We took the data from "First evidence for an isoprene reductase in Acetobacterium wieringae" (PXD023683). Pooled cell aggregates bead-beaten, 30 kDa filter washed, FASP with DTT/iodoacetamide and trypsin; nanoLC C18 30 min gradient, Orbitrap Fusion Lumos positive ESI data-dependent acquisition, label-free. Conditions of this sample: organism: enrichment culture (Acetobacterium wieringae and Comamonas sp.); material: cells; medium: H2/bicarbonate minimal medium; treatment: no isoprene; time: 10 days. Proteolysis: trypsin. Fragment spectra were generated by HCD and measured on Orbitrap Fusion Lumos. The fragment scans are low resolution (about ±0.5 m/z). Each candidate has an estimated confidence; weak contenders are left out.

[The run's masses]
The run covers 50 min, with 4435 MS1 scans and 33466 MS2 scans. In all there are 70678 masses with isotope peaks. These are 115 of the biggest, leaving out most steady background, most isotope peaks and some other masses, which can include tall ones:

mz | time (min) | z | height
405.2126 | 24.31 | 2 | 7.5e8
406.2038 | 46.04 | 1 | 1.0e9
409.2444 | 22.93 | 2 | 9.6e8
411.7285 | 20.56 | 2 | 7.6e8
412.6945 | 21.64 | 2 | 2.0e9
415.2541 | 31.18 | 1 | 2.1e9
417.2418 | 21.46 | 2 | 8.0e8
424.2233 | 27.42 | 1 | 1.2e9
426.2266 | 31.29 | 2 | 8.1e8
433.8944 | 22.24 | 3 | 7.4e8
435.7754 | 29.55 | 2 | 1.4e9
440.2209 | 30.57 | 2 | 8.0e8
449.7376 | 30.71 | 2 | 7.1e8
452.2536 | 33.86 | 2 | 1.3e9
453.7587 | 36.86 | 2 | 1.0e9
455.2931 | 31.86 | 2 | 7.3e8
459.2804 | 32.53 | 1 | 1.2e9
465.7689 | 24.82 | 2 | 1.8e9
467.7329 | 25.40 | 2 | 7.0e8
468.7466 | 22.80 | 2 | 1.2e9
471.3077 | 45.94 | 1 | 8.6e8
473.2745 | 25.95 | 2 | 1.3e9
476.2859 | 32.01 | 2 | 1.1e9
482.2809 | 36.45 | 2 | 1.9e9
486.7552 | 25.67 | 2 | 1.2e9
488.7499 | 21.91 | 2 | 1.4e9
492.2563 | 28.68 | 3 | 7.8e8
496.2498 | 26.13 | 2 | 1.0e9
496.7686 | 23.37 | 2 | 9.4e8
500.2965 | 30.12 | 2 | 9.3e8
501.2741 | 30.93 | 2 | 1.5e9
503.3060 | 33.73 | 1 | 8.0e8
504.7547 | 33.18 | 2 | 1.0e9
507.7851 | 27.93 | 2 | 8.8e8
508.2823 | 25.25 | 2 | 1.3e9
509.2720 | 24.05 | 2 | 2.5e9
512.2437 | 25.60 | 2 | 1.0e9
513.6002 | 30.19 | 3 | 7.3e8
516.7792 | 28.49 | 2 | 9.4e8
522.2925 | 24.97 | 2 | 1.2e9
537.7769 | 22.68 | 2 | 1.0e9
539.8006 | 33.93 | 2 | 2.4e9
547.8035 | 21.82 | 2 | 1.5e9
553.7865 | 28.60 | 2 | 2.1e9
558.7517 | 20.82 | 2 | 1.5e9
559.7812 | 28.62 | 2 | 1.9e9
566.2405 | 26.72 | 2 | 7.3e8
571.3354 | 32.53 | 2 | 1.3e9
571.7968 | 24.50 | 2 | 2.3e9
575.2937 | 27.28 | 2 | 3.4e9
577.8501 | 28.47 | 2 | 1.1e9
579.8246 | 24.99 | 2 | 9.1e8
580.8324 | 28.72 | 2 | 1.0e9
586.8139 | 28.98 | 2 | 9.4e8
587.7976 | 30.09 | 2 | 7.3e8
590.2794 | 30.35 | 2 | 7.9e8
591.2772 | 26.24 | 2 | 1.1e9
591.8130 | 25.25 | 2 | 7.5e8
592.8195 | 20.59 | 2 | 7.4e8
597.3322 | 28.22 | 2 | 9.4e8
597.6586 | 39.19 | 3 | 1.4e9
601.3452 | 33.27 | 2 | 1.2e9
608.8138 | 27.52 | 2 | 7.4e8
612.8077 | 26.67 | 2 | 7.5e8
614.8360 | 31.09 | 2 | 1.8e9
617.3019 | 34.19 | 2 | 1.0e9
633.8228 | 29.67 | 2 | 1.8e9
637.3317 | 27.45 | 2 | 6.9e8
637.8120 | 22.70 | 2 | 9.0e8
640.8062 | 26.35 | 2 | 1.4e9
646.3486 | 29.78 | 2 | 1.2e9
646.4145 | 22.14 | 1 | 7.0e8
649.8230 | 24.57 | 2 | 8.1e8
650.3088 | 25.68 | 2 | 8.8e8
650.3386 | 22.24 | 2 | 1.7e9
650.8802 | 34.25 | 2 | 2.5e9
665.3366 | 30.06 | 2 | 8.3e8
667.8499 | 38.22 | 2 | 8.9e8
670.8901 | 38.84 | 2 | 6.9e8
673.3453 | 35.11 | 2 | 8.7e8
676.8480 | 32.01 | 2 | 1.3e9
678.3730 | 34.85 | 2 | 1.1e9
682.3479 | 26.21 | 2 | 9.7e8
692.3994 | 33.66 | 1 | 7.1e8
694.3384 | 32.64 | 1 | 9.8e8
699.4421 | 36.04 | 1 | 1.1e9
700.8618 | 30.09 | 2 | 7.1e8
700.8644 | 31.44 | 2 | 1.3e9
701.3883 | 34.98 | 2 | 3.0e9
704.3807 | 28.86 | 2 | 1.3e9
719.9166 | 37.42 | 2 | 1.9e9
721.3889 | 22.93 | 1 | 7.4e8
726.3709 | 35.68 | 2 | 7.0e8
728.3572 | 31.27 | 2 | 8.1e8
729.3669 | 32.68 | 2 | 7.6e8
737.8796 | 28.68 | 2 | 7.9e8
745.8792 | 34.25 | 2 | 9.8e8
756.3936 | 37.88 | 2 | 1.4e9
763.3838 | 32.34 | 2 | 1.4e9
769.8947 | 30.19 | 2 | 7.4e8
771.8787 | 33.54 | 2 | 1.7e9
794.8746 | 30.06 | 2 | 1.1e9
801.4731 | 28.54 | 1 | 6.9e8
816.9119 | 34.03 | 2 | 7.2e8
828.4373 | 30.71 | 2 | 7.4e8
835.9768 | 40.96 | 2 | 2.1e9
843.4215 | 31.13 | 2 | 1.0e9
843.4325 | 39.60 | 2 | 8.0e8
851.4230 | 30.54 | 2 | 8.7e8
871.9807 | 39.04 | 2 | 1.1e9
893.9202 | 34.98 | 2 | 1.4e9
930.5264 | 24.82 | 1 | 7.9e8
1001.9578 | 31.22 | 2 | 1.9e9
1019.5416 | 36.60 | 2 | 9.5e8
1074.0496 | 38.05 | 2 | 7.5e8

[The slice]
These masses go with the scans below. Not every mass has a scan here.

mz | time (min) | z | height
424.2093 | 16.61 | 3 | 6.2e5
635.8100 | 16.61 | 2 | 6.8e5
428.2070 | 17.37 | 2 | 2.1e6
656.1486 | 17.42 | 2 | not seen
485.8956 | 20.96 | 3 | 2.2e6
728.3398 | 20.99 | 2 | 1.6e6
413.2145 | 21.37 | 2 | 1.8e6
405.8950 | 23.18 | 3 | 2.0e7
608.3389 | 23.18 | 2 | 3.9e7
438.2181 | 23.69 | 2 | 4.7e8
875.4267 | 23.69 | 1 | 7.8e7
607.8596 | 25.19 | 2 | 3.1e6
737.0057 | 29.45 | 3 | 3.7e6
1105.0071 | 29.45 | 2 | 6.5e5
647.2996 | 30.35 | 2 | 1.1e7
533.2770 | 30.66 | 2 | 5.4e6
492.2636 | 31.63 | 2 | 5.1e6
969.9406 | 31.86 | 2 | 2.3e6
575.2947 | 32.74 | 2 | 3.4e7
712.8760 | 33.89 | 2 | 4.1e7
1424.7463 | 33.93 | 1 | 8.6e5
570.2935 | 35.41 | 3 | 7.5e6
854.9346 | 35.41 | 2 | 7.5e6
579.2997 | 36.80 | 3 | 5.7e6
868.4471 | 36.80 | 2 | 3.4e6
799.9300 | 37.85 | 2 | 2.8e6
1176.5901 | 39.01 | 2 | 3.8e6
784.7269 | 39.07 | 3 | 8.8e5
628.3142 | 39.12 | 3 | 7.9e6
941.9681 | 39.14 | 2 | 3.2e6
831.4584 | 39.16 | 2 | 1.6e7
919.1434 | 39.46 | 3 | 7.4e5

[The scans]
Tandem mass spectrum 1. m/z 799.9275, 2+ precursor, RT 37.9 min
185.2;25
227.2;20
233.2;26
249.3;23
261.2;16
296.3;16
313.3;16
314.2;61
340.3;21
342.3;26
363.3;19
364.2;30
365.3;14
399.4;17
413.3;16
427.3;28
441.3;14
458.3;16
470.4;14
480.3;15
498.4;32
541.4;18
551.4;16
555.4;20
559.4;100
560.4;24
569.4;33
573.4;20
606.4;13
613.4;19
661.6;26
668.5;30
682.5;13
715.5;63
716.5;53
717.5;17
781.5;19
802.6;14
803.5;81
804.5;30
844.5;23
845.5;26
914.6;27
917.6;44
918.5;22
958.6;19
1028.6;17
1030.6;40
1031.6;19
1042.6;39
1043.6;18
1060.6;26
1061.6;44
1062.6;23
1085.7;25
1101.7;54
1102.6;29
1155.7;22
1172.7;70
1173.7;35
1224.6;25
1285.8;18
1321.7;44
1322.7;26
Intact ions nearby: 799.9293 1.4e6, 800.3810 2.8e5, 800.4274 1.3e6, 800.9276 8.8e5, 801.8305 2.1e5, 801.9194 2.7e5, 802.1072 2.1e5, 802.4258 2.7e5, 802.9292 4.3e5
Annotated peaks:
- y3, 363.3
- y5, 559.4
- y7, 803.5
- y8, 917.6
- y9, 1030.6
- y10, 1101.7
- y11, 1172.7
- y12, 1285.8
- b2, 185.2
- b3, 314.2
- b4, 427.3
- b5, 498.4
- b6, 569.4
- b7, 682.5
- y11-NH3, 1155.7
- b3-H2O, 296.3
- b5-H2O, 480.3
- b6-H2O, 551.4
- a4, 399.4
- a5, 470.4
- a6 or y5-H2O, 541.4
- y5 isotope, 560.4
- y7 isotope, 804.5
- y8 isotope, 918.5
- y9 isotope, 1031.6
- y10 isotope, 1102.6
- y11 isotope, 1173.7
Sequences that fit:
  SPELAALNPFPVTDK, confident, 99%

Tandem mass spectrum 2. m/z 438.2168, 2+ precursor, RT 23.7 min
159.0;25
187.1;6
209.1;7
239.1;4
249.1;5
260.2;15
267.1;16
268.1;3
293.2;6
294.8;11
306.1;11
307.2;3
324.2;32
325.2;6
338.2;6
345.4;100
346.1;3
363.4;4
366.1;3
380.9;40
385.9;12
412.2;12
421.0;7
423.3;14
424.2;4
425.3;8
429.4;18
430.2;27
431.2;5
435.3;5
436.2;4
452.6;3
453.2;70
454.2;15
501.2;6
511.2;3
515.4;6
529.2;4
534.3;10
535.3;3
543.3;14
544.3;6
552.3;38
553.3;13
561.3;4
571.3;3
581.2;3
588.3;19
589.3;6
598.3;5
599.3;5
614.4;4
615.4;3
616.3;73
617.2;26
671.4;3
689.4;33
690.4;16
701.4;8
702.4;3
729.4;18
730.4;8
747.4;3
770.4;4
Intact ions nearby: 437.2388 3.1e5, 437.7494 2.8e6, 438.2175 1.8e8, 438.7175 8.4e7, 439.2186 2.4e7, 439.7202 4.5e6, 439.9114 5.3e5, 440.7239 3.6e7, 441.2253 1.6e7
Annotated peaks:
- y2, 260.2
- y3, 423.3
- y4, 552.3
- y5, 689.4
- y5^2, 345.4
- y6^2, 380.9
- b2, 187.1
- b3, 324.2
- b4, 453.2
- b5, 616.3
- b6, 729.4
- y4-H2O, 534.3
- y5-H2O, 671.4
- b3-H2O, 306.1
- b4-H2O, 435.3
- b5-H2O, 598.3
- a2, 159.0
- a4, 425.3
- a5, 588.3
- a6, 701.4
- prec-H2O^2, 429.4
- y3 isotope, 424.2
- b4 isotope, 454.2
- y4 isotope, 553.3
- b5 isotope, 617.2
- y5 isotope, 690.4
- b6 isotope, 730.4
Sequences that fit:
  DAHEYLK, confident, 99%

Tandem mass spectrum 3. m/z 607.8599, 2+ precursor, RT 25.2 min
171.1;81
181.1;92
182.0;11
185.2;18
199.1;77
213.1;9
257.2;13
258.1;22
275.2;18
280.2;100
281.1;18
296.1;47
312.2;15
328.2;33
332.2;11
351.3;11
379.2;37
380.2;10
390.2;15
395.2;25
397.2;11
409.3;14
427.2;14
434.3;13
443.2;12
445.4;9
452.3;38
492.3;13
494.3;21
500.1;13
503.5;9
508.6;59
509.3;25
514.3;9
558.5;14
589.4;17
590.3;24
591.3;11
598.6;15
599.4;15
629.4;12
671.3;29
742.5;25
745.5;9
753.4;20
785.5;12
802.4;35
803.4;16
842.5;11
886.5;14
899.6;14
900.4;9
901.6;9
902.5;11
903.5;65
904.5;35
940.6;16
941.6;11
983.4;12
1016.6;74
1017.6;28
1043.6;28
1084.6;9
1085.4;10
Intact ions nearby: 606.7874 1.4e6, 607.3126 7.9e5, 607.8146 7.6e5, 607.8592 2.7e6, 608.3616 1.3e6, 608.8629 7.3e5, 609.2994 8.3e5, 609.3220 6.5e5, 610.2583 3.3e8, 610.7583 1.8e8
Annotated peaks:
- y2, 275.2
- y3, 390.2
- y6, 745.5
- y7, 802.4
- y8, 903.5
- y9, 1016.6
- y9^2, 508.6
- y10^2, 558.5
- b2, 199.1
- b3, 312.2
- b9, 940.6
- y2-H2O, 257.2
- y2-NH3, 258.1
- y7-NH3, 785.5
- y8-NH3, 886.5
- b2-H2O, 181.1
- b4-H2O, 395.2
- a2, 171.1
- y8^2 or b5-H2O, 452.3
- y7 isotope, 803.4
- y8 isotope, 904.5
- b9 isotope, 941.6
- y9 isotope, 1017.6
Sequences that fit:
  VVLTGNKLDQK, confident, 99%

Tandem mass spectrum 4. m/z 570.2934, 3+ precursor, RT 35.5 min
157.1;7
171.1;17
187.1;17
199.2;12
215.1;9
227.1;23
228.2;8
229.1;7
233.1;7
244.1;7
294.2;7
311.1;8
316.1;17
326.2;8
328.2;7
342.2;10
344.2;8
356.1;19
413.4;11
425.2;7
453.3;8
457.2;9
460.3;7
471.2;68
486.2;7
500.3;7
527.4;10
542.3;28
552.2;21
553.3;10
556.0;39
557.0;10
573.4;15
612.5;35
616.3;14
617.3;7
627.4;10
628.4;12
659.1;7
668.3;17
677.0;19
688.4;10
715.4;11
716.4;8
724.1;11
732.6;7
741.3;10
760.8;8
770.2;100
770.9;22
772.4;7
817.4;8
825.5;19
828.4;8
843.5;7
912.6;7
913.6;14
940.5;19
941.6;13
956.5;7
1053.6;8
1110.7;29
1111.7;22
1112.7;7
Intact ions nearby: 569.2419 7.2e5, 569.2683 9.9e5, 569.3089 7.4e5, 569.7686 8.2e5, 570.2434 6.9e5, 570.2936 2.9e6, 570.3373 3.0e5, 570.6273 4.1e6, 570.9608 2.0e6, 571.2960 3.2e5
Annotated peaks:
- y3, 460.3
- y4, 573.4
- y5, 688.4
- y6, 825.5
- y6^2, 413.4
- y7, 940.5
- y7^2, 471.2
- y8, 1053.6
- y8^2, 527.4
- y9, 1110.7
- y9^2, 556.0
- y10^2, 612.5
- y11^2, 677.0
- y12^2, 741.3
- y13^2, 770.2
- b2, 171.1
- b3, 228.2
- b5, 486.2
- y1-H2O, 157.1
- y2-NH3, 344.2
- b12-H2O^2, 616.3
- y7 isotope, 941.6
- y9 isotope, 1111.7
Sequences that fit:
  AVGEEIGLDHDLVWR, confident, 99%

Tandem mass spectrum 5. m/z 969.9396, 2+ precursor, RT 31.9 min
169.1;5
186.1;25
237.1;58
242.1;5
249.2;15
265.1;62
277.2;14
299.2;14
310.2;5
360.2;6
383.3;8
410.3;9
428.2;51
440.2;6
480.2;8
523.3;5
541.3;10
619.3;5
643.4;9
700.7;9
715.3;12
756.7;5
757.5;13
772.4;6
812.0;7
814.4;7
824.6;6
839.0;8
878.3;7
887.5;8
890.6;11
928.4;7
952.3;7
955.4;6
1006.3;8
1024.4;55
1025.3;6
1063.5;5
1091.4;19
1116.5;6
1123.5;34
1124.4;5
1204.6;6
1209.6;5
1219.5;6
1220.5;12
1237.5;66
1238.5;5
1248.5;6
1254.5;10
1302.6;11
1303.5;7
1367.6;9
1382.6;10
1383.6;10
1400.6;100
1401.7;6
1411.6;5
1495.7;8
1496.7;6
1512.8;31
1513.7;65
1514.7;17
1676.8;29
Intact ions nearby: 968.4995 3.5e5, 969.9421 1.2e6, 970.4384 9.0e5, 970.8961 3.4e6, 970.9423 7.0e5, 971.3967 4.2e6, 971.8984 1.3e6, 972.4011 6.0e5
Annotated peaks:
- y4, 480.2
- y5, 643.4
- y6, 772.4
- y7, 887.5
- y9, 1116.5
- y11, 1302.6
- y13, 1512.8
- b2, 186.1
- b3, 299.2
- y13-NH3, 1495.7
- y14-H2O^2, 812.0
- b2-NH3, 169.1
- b4-NH3, 410.3
- b6-H2O, 619.3
- y11 isotope, 1303.5
- y13-NH3 isotope, 1496.7
Sequences that fit:
  GQLQPIADNDDEYGFEK, probable, 90%

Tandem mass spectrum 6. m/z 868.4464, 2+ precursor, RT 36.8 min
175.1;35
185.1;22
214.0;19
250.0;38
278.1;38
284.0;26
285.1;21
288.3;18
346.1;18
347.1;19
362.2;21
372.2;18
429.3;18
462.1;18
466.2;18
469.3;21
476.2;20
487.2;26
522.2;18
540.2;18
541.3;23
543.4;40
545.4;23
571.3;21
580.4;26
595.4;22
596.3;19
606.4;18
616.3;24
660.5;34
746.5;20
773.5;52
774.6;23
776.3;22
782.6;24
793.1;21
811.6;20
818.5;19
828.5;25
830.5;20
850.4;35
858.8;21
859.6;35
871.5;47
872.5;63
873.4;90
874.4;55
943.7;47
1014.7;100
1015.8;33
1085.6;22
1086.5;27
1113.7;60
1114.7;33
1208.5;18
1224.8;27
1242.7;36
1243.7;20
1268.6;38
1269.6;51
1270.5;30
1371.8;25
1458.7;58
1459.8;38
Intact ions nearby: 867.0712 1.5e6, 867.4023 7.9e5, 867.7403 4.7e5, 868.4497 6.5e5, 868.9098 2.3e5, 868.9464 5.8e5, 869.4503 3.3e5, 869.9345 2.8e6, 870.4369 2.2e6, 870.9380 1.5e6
Annotated peaks:
- y1, 175.1
- y2, 288.3
- y4, 545.4
- y5, 660.5
- y6, 773.5
- y7, 872.5
- y8, 943.7
- y9, 1014.7
- y10, 1113.7
- y11, 1242.7
- y12, 1371.8
- y13, 1458.7
- y14^2, 811.6
- b2, 278.1
- b7, 793.1
- y11-H2O, 1224.8
- b3-H2O, 347.1
- b4-H2O, 476.2
- b5-NH3, 606.4
- b7-NH3, 776.3
- a2, 250.0
- a4, 466.2
- prec-H2O^2, 859.6
- y6 isotope, 774.6
- y9 isotope, 1015.8
- y10 isotope, 1114.7
- y11 isotope, 1243.7
- y13 isotope, 1459.8
Sequences that fit:
  NYSEEVAAVIDKEIR, confident, 99%

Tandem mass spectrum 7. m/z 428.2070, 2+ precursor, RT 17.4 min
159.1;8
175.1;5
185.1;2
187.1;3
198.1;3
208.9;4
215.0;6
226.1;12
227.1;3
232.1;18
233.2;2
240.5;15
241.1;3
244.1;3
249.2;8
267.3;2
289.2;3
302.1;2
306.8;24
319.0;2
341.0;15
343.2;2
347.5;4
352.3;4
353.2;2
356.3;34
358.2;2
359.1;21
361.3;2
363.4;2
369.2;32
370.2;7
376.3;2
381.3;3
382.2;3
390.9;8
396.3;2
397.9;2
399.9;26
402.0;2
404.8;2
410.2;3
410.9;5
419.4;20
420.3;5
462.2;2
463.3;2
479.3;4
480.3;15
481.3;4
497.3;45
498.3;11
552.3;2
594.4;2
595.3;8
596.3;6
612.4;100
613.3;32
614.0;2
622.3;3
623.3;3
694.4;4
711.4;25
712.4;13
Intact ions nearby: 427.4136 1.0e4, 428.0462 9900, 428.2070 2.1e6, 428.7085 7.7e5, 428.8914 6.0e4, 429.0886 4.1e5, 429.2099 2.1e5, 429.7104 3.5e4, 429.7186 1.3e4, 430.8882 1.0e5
Annotated peaks:
- y1, 175.1
- y2, 232.1
- y3, 369.2
- y4, 497.3
- y5, 612.4
- y5^2, 306.8
- y6, 711.4
- y6^2, 356.3
- y7^2, 399.9
- b3, 244.1
- b4, 359.1
- y4-NH3, 480.3
- y5-H2O, 594.4
- y5-NH3, 595.3
- y6-NH3, 694.4
- b3-H2O, 226.1
- prec-H2O^2, 419.4
- y3 isotope, 370.2
- y4-NH3 isotope, 481.3
- y4 isotope, 498.3
- y5 isotope, 613.3
- y6 isotope, 712.4
Sequences that fit:
  GSVDQHGR, confident, 99%

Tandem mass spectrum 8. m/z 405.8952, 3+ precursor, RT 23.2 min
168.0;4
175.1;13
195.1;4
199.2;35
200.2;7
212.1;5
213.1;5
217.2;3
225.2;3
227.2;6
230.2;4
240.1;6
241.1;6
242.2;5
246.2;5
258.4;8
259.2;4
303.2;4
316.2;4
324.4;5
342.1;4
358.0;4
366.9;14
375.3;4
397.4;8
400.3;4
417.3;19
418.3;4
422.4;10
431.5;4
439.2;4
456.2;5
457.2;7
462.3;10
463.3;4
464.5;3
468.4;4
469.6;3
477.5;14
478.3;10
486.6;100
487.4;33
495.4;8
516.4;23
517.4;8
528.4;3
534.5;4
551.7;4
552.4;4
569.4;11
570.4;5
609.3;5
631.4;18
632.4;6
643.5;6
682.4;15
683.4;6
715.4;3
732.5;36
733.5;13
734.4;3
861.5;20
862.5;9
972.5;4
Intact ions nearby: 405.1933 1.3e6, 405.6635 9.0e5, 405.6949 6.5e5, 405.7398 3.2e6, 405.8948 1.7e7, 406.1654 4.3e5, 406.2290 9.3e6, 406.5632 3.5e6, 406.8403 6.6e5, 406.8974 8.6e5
Annotated peaks:
- y1, 175.1
- y2, 303.2
- y3, 417.3
- y4, 516.4
- y5, 631.4
- y5^2, 316.2
- y6, 732.5
- y6^2, 366.9
- y7, 861.5
- y7^2, 431.5
- y8^2, 495.4
- b2, 227.2
- y7-H2O^2, 422.4
- y8-H2O^2, 486.6
- b6-H2O, 682.4
- a2, 199.2
- y3 isotope, 418.3
- y4 isotope, 517.4
- y5 isotope, 632.4
- y6 isotope, 733.5
- y7 isotope, 862.5
Sequences that fit:
  LIQETDVNKR, confident, 99%

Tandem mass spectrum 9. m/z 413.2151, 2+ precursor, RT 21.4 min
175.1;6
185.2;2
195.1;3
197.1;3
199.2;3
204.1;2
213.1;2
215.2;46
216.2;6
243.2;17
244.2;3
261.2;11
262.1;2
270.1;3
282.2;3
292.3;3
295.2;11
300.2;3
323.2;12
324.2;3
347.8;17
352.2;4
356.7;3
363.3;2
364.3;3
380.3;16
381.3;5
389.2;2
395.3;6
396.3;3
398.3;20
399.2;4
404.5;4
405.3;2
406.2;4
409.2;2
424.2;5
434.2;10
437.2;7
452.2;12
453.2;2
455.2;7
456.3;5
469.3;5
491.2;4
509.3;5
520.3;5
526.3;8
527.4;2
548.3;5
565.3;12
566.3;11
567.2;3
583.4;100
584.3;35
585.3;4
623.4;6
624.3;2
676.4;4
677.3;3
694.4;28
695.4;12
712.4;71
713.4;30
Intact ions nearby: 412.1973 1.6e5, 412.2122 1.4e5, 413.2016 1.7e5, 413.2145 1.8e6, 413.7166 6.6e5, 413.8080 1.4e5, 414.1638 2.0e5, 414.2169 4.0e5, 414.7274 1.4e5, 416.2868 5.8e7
Annotated peaks:
- y2, 204.1
- y3, 261.2
- y4, 398.3
- y5, 469.3
- y6, 526.3
- y7, 583.4
- y8, 712.4
- b2, 243.2
- b3, 300.2
- b6, 565.3
- y4-H2O, 380.3
- y5-NH3, 452.2
- y6-NH3, 509.3
- y8-H2O, 694.4
- y8-H2O^2, 347.8
- b3-H2O, 282.2
- a2, 215.2
- y4 isotope, 399.2
- y5-NH3 isotope, 453.2
- y6 isotope, 527.4
- y7 isotope, 584.3
- y8 isotope, 713.4
Sequences that fit:
  IEGGAHGGK, confident, 99%

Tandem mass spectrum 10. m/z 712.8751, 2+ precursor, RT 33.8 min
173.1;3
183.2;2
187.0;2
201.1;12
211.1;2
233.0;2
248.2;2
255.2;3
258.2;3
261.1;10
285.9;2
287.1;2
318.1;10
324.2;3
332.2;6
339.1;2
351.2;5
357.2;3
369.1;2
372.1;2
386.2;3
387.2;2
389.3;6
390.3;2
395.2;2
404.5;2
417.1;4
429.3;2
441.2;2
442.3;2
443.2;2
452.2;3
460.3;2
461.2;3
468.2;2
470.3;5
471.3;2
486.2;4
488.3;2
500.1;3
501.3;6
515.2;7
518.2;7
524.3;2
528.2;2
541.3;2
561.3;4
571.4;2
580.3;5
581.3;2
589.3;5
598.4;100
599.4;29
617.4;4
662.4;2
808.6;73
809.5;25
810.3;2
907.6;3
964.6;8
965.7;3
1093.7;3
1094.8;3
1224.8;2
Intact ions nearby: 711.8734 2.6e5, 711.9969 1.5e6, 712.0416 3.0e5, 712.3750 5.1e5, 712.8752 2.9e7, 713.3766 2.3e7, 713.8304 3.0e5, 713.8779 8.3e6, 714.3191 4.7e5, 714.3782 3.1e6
Annotated peaks:
- y2, 248.2
- y5, 501.3
- y6, 598.4
- y8, 808.6
- y9, 907.6
- y10, 964.6
- y11, 1093.7
- b2, 201.1
- b3, 332.2
- b4, 461.2
- b5, 518.2
- b6, 617.4
- y6-H2O, 580.3
- b2-H2O, 183.2
- b5-H2O, 500.1
- a2, 173.1
- a6, 589.3
- y8 isotope, 809.5
- y10 isotope, 965.7
Sequences that fit:
  AEMEGVPLPPGVTK, confident, 99%

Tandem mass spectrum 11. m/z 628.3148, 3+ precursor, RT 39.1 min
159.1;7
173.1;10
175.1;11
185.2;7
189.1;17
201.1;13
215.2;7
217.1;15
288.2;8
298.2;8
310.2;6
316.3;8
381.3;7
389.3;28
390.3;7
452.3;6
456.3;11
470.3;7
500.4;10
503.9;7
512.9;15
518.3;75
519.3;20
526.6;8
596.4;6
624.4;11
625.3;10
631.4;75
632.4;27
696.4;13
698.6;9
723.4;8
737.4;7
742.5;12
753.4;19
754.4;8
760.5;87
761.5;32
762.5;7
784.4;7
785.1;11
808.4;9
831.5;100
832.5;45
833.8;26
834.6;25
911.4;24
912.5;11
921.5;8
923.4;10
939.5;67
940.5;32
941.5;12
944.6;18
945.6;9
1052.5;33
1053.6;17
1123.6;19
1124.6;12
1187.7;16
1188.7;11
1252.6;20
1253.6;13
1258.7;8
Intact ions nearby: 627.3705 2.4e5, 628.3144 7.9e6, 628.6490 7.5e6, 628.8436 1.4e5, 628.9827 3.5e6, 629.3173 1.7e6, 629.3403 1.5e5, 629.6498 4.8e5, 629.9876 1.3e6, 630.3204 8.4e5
Annotated peaks:
- y1, 175.1
- y2, 288.2
- y3, 389.3
- y4, 518.3
- y5, 631.4
- y6, 760.5
- y7, 831.5
- y8, 944.6
- y10, 1187.7
- y11, 1258.7
- y12^2, 698.6
- y14^2, 784.4
- b2, 217.1
- b7, 696.4
- b8, 753.4
- b9, 939.5
- b10, 1052.5
- b11, 1123.6
- b12, 1252.6
- y4-H2O, 500.4
- y6-H2O, 742.5
- b3-H2O, 298.2
- b9-H2O, 921.5
- a2, 189.1
- y5^2 or b3, 316.3
- imm(W), 159.1
- y3 isotope, 390.3
- y4 isotope, 519.3
- y5 isotope, 632.4
- b8 isotope, 754.4
- y6 isotope, 761.5
- y7 isotope, 832.5
- b9 isotope, 940.5
- y8 isotope, 945.6
- b10 isotope, 1053.6
- b11 isotope, 1124.6
- y10 isotope, 1188.7
- b12 isotope, 1253.6
Sequences that fit:
  DTVGDHAGWLAEIETIR, confident, 99%

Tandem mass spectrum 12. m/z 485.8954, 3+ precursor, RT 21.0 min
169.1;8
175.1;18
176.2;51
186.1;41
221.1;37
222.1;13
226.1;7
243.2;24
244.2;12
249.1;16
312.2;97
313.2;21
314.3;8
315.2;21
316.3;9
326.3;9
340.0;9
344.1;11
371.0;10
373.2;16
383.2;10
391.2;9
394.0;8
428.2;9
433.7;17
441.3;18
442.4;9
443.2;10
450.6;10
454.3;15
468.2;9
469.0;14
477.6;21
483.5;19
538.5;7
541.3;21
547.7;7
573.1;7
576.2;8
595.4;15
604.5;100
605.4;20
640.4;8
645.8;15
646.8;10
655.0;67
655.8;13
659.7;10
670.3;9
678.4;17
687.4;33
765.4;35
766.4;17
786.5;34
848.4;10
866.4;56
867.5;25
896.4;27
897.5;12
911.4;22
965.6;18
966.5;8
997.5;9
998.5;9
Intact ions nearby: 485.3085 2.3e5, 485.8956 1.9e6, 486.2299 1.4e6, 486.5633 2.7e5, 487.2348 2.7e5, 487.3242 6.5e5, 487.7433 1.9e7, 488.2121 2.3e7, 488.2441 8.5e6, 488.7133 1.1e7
Annotated peaks:
- y1, 175.1
- y2, 312.2
- y4, 541.3
- y5, 678.4
- y6, 765.4
- y6^2, 383.2
- y7, 866.4
- y7^2, 433.7
- y8, 965.6
- y8^2, 483.5
- y9^2, 547.7
- y11^2, 604.5
- y12^2, 655.0
- b2, 249.1
- b11^2, 573.1
- y9-H2O^2, 538.5
- a2, 221.1
- y6 isotope, 766.4
- y7 isotope, 867.5
- y8 isotope, 966.5
Sequences that fit:
  FTGGQVTSHNDHR, confident, 99%

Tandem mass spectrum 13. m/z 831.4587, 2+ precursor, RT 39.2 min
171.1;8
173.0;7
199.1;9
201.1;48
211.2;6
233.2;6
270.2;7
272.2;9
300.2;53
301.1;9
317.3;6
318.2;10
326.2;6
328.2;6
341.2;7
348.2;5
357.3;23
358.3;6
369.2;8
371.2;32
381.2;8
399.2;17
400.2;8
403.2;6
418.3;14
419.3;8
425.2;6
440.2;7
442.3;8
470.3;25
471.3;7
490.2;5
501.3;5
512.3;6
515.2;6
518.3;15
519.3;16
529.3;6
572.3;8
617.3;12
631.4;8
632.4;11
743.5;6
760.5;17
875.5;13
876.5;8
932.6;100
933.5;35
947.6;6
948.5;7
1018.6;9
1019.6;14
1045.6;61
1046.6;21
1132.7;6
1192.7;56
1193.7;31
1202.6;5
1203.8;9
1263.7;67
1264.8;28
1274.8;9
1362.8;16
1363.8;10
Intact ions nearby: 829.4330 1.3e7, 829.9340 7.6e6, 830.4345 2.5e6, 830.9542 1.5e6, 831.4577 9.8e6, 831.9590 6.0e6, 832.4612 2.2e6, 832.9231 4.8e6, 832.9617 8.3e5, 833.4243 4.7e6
Annotated peaks:
- y3, 317.3
- y4, 418.3
- y5, 519.3
- y6, 632.4
- y7, 760.5
- y8, 875.5
- y9, 932.6
- y10, 1045.6
- y11, 1192.7
- y12, 1263.7
- y13, 1362.8
- b2, 201.1
- b3, 300.2
- b4, 399.2
- b5, 470.3
- b6, 617.3
- y5-H2O, 501.3
- y7-NH3, 743.5
- b4-H2O, 381.2
- a2, 173.0
- a3, 272.2
- a4, 371.2
- a5, 442.3
- b5 isotope, 471.3
- y8 isotope, 876.5
- y9 isotope, 933.5
- y10 isotope, 1046.6
- y11 isotope, 1193.7
- y12 isotope, 1264.8
- y13 isotope, 1363.8
Sequences that fit:
  AEVVAFLGDQLTTAVK, confident, 99%

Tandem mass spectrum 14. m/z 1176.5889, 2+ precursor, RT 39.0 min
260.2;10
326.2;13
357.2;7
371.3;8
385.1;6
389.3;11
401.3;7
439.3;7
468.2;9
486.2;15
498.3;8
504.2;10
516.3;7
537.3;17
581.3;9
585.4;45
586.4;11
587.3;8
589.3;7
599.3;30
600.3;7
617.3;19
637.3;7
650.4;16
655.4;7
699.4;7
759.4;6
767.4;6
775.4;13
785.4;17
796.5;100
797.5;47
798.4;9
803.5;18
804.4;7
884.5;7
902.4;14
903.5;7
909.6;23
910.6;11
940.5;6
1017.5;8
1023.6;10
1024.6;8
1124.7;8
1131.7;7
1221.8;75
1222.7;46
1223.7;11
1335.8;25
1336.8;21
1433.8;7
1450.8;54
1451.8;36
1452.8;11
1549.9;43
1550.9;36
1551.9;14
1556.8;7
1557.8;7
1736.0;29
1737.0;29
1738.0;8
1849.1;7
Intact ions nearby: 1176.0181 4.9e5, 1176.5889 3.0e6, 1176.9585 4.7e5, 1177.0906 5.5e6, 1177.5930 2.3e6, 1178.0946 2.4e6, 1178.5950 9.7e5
Annotated peaks:
- y2, 260.2
- y3, 389.3
- y5, 585.4
- y6, 699.4
- y7, 796.5
- y8, 909.6
- y9, 1023.6
- y10, 1124.7
- y11, 1221.8
- y12, 1335.8
- y13, 1450.8
- y14, 1549.9
- y15, 1736.0
- y16, 1849.1
- b5, 504.2
- b6, 617.3
- b7, 803.5
- b8, 902.4
- b9, 1017.5
- b10, 1131.7
- b14, 1556.8
- y3-H2O, 371.3
- y13-NH3, 1433.8
- b4-H2O, 357.2
- b5-H2O, 486.2
- b6-H2O, 599.3
- b7-H2O, 785.4
- b8-H2O, 884.5
- a6, 589.3
- a7, 775.4
- y5 isotope, 586.4
- y7 isotope, 797.5
- b7 isotope, 804.4
- b8 isotope, 903.5
- y8 isotope, 910.6
- y9 isotope, 1024.6
- y11 isotope, 1222.7
- y12 isotope, 1336.8
- y13 isotope, 1451.8
- y14 isotope, 1550.9
- b14 isotope, 1557.8
- y15 isotope, 1737.0
Sequences that fit:
  TDGTELWVDNPTNLPNPVEIK, confident, 99%

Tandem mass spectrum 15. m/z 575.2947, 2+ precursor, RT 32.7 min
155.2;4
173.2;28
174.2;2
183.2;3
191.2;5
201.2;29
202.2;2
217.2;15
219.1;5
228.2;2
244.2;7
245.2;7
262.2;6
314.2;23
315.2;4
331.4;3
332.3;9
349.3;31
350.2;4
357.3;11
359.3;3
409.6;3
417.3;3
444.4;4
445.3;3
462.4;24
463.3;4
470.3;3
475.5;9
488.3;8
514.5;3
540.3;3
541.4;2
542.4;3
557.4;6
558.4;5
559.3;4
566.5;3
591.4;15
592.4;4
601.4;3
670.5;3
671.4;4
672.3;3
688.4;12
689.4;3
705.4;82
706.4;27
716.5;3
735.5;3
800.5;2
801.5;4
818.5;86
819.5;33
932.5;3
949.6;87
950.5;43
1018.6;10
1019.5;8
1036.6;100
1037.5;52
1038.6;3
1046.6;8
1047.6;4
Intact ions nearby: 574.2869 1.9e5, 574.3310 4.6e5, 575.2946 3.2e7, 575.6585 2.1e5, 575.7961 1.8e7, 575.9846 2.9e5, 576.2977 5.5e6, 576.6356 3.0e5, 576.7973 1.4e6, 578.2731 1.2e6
Annotated peaks:
- y2, 262.2
- y3, 349.3
- y4, 462.4
- y5, 591.4
- y6, 705.4
- y7, 818.5
- y8, 949.6
- y8^2, 475.5
- y9, 1036.6
- b2, 201.2
- b3, 332.3
- b5, 559.3
- b6, 688.4
- y2-H2O, 244.2
- y4-H2O, 444.4
- y7-H2O, 800.5
- y8-NH3, 932.5
- y9-H2O, 1018.6
- b2-H2O, 183.2
- b3-H2O, 314.2
- b5-NH3, 542.4
- b6-H2O, 670.5
- b6-NH3, 671.4
- a2, 173.2
- a4, 417.3
- prec-H2O^2, 566.5
- y3 isotope, 350.2
- y4 isotope, 463.3
- y5 isotope, 592.4
- b6 isotope, 689.4
- y6 isotope, 706.4
- y7 isotope, 819.5
- y8 isotope, 950.5
- y9 isotope, 1037.5
Sequences that fit:
  LSMLNEISDK, confident, 99%

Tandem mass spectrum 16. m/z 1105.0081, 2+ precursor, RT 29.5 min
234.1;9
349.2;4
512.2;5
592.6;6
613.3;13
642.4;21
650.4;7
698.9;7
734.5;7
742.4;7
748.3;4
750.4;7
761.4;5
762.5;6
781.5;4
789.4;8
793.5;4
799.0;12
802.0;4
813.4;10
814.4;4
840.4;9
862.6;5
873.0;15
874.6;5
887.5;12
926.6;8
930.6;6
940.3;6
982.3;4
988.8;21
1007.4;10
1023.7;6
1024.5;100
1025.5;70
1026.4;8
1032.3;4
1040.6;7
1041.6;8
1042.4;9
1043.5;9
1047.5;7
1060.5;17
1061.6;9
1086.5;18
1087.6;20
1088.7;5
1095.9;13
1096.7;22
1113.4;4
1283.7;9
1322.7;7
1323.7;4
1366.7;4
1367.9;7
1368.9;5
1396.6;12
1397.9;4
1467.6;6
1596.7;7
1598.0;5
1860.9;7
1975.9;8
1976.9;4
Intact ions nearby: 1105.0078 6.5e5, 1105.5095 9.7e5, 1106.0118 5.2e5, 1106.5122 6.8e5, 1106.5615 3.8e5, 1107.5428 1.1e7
Annotated peaks:
- y2, 234.1
- y3, 349.2
- y4, 512.2
- y5, 613.3
- y6, 742.4
- y7, 813.4
- y8, 926.6
- y12, 1322.7
- y15^2, 873.0
- y16^2, 930.6
- y18^2, 1047.5
- b6, 750.4
- b7, 887.5
- b9, 1113.4
- b11, 1283.7
- b11^2, 642.4
- b12, 1396.6
- b13, 1467.6
- b13^2, 734.5
- b14, 1596.7
- b14^2, 799.0
- b16, 1860.9
- b17, 1975.9
- b17^2, 988.8
- y14-H2O, 1598.0
- prec-H2O^2, 1095.9
- y7 isotope, 814.4
- y12 isotope, 1323.7
- b17 isotope, 1976.9
Sequences that fit:
  DAYDERHPEAVIAETYDSK, confident, 99%

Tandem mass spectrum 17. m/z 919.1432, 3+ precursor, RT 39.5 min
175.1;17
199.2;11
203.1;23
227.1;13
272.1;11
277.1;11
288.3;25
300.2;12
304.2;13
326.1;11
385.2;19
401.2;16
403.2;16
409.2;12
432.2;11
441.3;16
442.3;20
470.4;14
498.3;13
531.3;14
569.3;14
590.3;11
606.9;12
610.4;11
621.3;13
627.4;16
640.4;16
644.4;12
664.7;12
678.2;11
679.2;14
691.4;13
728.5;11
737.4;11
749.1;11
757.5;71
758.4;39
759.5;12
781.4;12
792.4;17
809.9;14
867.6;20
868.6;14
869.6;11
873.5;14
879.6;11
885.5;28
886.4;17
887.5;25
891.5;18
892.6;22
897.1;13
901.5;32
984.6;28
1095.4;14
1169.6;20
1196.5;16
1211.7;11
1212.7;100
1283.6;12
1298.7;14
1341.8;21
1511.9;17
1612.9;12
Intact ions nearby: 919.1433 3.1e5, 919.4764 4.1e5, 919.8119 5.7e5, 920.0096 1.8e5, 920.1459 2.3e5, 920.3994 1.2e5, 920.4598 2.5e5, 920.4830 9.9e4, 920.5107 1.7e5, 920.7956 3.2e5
Annotated peaks:
- y1, 175.1
- y2, 288.3
- y3, 403.2
- y7, 757.5
- y8, 885.5
- y9, 984.6
- y11, 1169.6
- b2, 277.1
- b6, 679.2
- b7, 792.4
- b8, 891.5
- y3-H2O, 385.2
- y12-H2O^2, 640.4
- y15-H2O^2, 809.9
- b8-H2O, 873.5
- y16-H2O^2 or y8-H2O, 867.6
- y7 isotope, 758.4
- y8 isotope, 886.4
Sequences that fit:
  YLESGELVIDPLEQGQVQPASVDIR, probable, 90%

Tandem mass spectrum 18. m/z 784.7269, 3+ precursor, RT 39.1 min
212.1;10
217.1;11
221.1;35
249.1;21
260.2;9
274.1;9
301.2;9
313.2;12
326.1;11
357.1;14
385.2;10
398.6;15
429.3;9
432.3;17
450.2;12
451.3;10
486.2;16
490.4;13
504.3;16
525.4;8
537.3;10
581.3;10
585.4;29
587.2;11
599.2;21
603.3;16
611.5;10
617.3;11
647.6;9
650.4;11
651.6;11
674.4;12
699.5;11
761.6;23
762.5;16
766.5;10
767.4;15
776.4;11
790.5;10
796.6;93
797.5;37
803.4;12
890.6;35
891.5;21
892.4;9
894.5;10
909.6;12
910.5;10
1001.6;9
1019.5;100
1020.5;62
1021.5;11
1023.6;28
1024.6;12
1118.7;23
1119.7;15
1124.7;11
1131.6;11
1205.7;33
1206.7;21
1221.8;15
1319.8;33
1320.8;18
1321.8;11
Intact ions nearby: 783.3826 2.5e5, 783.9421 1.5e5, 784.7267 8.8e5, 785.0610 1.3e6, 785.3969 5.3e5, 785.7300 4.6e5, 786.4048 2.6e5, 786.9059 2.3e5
Same neutral mass as scan 14, in a different charge state and at about the same time. Recurring here: that scan's y2, y5, y6, y7, y8, y9, y10 and y11.
Annotated peaks:
- y2, 260.2
- y5, 585.4
- y6, 699.5
- y7, 796.6
- y8, 909.6
- y9, 1023.6
- y10, 1124.7
- y11, 1221.8
- y11^2, 611.5
- b2, 217.1
- b3, 274.1
- b5, 504.3
- b6, 617.3
- b7, 803.4
- b10, 1131.6
- b5-H2O, 486.2
- y7 isotope, 797.5
- y9 isotope, 1024.6
Sequences that fit:
  TDGTELWVDNPTNLPNPVEIK, confident, 99%

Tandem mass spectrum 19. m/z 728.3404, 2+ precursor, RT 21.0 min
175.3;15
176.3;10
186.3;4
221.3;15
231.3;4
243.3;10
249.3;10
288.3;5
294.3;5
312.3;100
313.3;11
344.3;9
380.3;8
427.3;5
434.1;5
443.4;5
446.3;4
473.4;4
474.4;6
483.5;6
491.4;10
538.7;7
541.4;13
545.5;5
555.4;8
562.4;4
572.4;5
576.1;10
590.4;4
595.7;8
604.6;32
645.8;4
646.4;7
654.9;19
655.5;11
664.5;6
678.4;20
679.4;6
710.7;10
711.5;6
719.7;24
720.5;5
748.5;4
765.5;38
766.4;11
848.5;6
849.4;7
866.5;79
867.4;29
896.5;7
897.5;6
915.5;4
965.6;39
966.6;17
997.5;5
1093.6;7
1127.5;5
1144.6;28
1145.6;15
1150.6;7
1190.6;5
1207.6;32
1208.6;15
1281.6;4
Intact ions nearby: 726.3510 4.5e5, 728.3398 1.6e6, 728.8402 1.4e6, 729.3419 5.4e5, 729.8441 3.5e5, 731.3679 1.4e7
Same neutral mass as scan 12, in a different charge state and at about the same time. Recurring here: scan 12's y5, y6, y7, y7^2, y8, y8^2, y11^2 and y12^2.
Annotated peaks:
- y1, 175.3
- y2, 312.3
- y3, 427.3
- y4, 541.4
- y5, 678.4
- y6, 765.5
- y7, 866.5
- y7^2, 434.1
- y8, 965.6
- y8^2, 483.5
- y9, 1093.6
- y10, 1150.6
- y10^2, 576.1
- y11, 1207.6
- y11^2, 604.6
- y12^2, 654.9
- b2, 249.3
- b5, 491.4
- b6, 590.4
- b9, 915.5
- b11, 1144.6
- b12, 1281.6
- y2-H2O, 294.3
- y6-NH3, 748.5
- y7-H2O, 848.5
- y7-NH3, 849.4
- y11-NH3, 1190.6
- b2-H2O, 231.3
- b3-H2O, 288.3
- b5-H2O, 473.4
- b5-NH3, 474.4
- b6-H2O, 572.4
- b11-NH3, 1127.5
- a2, 221.3
- a6, 562.4
- prec-H2O^2, 719.7
- y5 isotope, 679.4
- y6 isotope, 766.4
- y7 isotope, 867.4
- y8 isotope, 966.6
- b11 isotope, 1145.6
- y11 isotope, 1208.6
Sequences that fit:
  FTGGQVTSHNDHR, confident, 99%

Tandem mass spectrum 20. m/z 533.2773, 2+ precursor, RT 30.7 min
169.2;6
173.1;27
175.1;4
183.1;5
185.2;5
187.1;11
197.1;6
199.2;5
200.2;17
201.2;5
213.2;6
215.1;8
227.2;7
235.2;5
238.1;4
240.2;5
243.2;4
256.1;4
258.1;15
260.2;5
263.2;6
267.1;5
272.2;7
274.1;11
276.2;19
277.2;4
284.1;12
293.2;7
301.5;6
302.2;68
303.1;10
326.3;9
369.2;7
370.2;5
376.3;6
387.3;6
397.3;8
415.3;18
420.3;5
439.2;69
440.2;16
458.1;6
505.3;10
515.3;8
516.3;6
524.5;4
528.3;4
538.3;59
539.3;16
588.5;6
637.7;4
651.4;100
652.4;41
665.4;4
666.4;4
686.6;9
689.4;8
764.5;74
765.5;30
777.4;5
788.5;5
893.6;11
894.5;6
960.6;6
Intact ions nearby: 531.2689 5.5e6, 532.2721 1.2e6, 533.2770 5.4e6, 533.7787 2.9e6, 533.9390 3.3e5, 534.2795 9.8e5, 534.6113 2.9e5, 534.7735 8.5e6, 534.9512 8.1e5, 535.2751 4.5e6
Annotated peaks:
- y2, 276.2
- y3, 439.2
- y4, 538.3
- y5, 651.4
- y5^2, 326.3
- y6, 764.5
- y7, 893.6
- b2, 173.1
- b3, 302.2
- b4, 415.3
- b5, 528.3
- y2-H2O, 258.1
- b3-H2O, 284.1
- b4-H2O, 397.3
- a3, 274.1
- a4, 387.3
- prec-H2O^2, 524.5
- y3 isotope, 440.2
- y4 isotope, 539.3
- y5 isotope, 652.4
- y6 isotope, 765.5
- y7 isotope, 894.5
Sequences that fit:
  DGEILVYEK, confident, 99%

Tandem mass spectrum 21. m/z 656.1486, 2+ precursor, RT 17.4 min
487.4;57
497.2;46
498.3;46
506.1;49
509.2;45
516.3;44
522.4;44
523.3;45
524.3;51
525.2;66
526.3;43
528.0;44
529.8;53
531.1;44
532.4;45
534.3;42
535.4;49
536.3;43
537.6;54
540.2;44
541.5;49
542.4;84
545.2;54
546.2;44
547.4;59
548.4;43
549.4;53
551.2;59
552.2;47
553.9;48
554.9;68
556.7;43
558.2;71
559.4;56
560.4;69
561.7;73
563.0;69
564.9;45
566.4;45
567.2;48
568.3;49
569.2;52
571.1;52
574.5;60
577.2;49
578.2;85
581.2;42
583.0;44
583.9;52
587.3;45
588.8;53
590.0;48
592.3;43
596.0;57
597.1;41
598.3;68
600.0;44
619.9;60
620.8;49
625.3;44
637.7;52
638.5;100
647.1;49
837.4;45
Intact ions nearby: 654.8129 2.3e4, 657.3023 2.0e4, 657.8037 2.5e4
Annotated peaks: none made
Sequences that fit: none found

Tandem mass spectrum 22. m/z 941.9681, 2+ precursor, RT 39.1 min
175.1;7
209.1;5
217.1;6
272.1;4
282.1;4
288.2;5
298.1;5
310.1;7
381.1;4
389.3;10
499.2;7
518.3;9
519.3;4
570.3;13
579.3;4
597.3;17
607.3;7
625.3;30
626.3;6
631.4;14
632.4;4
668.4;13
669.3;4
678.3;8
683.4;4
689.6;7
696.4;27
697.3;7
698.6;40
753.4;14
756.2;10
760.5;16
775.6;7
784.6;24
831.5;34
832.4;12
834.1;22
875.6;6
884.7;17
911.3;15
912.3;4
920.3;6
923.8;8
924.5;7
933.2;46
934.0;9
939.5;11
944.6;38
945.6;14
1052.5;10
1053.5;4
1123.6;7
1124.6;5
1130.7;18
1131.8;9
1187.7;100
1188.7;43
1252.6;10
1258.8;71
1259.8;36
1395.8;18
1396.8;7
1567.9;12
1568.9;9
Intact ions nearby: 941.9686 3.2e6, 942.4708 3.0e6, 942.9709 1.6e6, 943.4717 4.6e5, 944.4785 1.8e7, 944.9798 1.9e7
Same neutral mass as scan 11, in a different charge state and at about the same time. The peaks in common include scan 11's y5, y6, y7, y8, y10, y11, y12^2 and y14^2.
Annotated peaks:
- y1, 175.1
- y3, 389.3
- y4, 518.3
- y5, 631.4
- y6, 760.5
- y7, 831.5
- y8, 944.6
- y9, 1130.7
- y10, 1187.7
- y11, 1258.8
- y12, 1395.8
- y12^2, 698.6
- y13^2, 756.2
- y14, 1567.9
- y14^2, 784.6
- y15^2, 834.1
- y16^2, 884.7
- b2, 217.1
- b6, 625.3
- b7, 696.4
- b8, 753.4
- b9, 939.5
- b10, 1052.5
- b11, 1123.6
- b12, 1252.6
- b13^2, 683.4
- y12-H2O^2, 689.6
- y14-H2O^2, 775.6
- y16-H2O^2, 875.6
- b3-H2O, 298.1
- b6-H2O, 607.3
- b7-H2O, 678.3
- a6, 597.3
- a7, 668.4
- prec-H2O^2, 933.2
- y4 isotope, 519.3
- b6 isotope, 626.3
- y5 isotope, 632.4
- b7 isotope, 697.3
- y7 isotope, 832.4
- y8 isotope, 945.6
- b10 isotope, 1053.5
- b11 isotope, 1124.6
- y9 isotope, 1131.8
- y10 isotope, 1188.7
- y11 isotope, 1259.8
- y12 isotope, 1396.8
- y14 isotope, 1568.9
Sequences that fit:
  DTVGDHAGWLAEIETIR, confident, 99%

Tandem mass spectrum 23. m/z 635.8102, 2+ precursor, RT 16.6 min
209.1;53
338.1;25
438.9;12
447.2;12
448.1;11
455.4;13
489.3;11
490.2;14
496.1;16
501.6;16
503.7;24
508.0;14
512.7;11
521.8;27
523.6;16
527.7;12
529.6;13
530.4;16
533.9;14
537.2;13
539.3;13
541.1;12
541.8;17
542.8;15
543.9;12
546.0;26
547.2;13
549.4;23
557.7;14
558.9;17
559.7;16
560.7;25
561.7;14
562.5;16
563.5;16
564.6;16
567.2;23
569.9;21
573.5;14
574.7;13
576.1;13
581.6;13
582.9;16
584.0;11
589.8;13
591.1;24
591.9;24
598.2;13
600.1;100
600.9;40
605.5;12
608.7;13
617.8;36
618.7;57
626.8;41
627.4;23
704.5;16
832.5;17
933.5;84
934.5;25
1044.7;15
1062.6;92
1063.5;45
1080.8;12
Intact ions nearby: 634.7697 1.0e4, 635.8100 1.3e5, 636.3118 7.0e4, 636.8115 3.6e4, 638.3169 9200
Annotated peaks:
- y4, 447.2
- y6, 704.5
- y7, 832.5
- y8, 933.5
- y9, 1062.6
- y10^2, 600.1
- b2, 209.1
- b3, 338.1
- b5, 567.2
- a5, 539.3
- prec-H2O^2, 626.8
- y8 isotope, 934.5
- y9 isotope, 1063.5
Sequences that fit:
  AHETQQESGKR, confident, 99%

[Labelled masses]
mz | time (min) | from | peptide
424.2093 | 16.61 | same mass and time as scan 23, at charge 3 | AHETQQESGKR
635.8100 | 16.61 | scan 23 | AHETQQESGKR
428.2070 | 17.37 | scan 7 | GSVDQHGR
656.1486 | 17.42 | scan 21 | no label
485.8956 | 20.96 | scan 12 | FTGGQVTSHNDHR
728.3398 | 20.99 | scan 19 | FTGGQVTSHNDHR
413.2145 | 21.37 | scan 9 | IEGGAHGGK
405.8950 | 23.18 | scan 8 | LIQETDVNKR
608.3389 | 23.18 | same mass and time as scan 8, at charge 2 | LIQETDVNKR
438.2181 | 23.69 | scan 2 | DAHEYLK
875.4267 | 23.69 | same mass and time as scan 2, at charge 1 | DAHEYLK
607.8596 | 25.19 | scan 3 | VVLTGNKLDQK
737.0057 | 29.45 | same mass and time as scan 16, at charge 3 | DAYDERHPEAVIAETYDSK
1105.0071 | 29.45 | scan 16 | DAYDERHPEAVIAETYDSK
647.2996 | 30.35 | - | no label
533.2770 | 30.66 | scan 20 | DGEILVYEK
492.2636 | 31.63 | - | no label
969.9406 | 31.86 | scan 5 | GQLQPIADNDDEYGFEK
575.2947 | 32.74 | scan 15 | LSMLNEISDK
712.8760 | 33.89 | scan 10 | AEMEGVPLPPGVTK
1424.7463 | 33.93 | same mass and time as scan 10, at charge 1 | AEMEGVPLPPGVTK
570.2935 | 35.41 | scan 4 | AVGEEIGLDHDLVWR
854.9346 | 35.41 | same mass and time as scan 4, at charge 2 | AVGEEIGLDHDLVWR
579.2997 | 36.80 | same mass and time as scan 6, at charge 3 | NYSEEVAAVIDKEIR
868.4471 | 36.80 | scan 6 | NYSEEVAAVIDKEIR
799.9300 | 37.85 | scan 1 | SPELAALNPFPVTDK
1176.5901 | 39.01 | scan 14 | TDGTELWVDNPTNLPNPVEIK
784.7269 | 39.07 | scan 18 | TDGTELWVDNPTNLPNPVEIK
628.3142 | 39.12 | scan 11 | DTVGDHAGWLAEIETIR
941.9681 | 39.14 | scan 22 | DTVGDHAGWLAEIETIR
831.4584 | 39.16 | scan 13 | AEVVAFLGDQLTTAVK
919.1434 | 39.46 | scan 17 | YLESGELVIDPLEQGQVQPASVDIR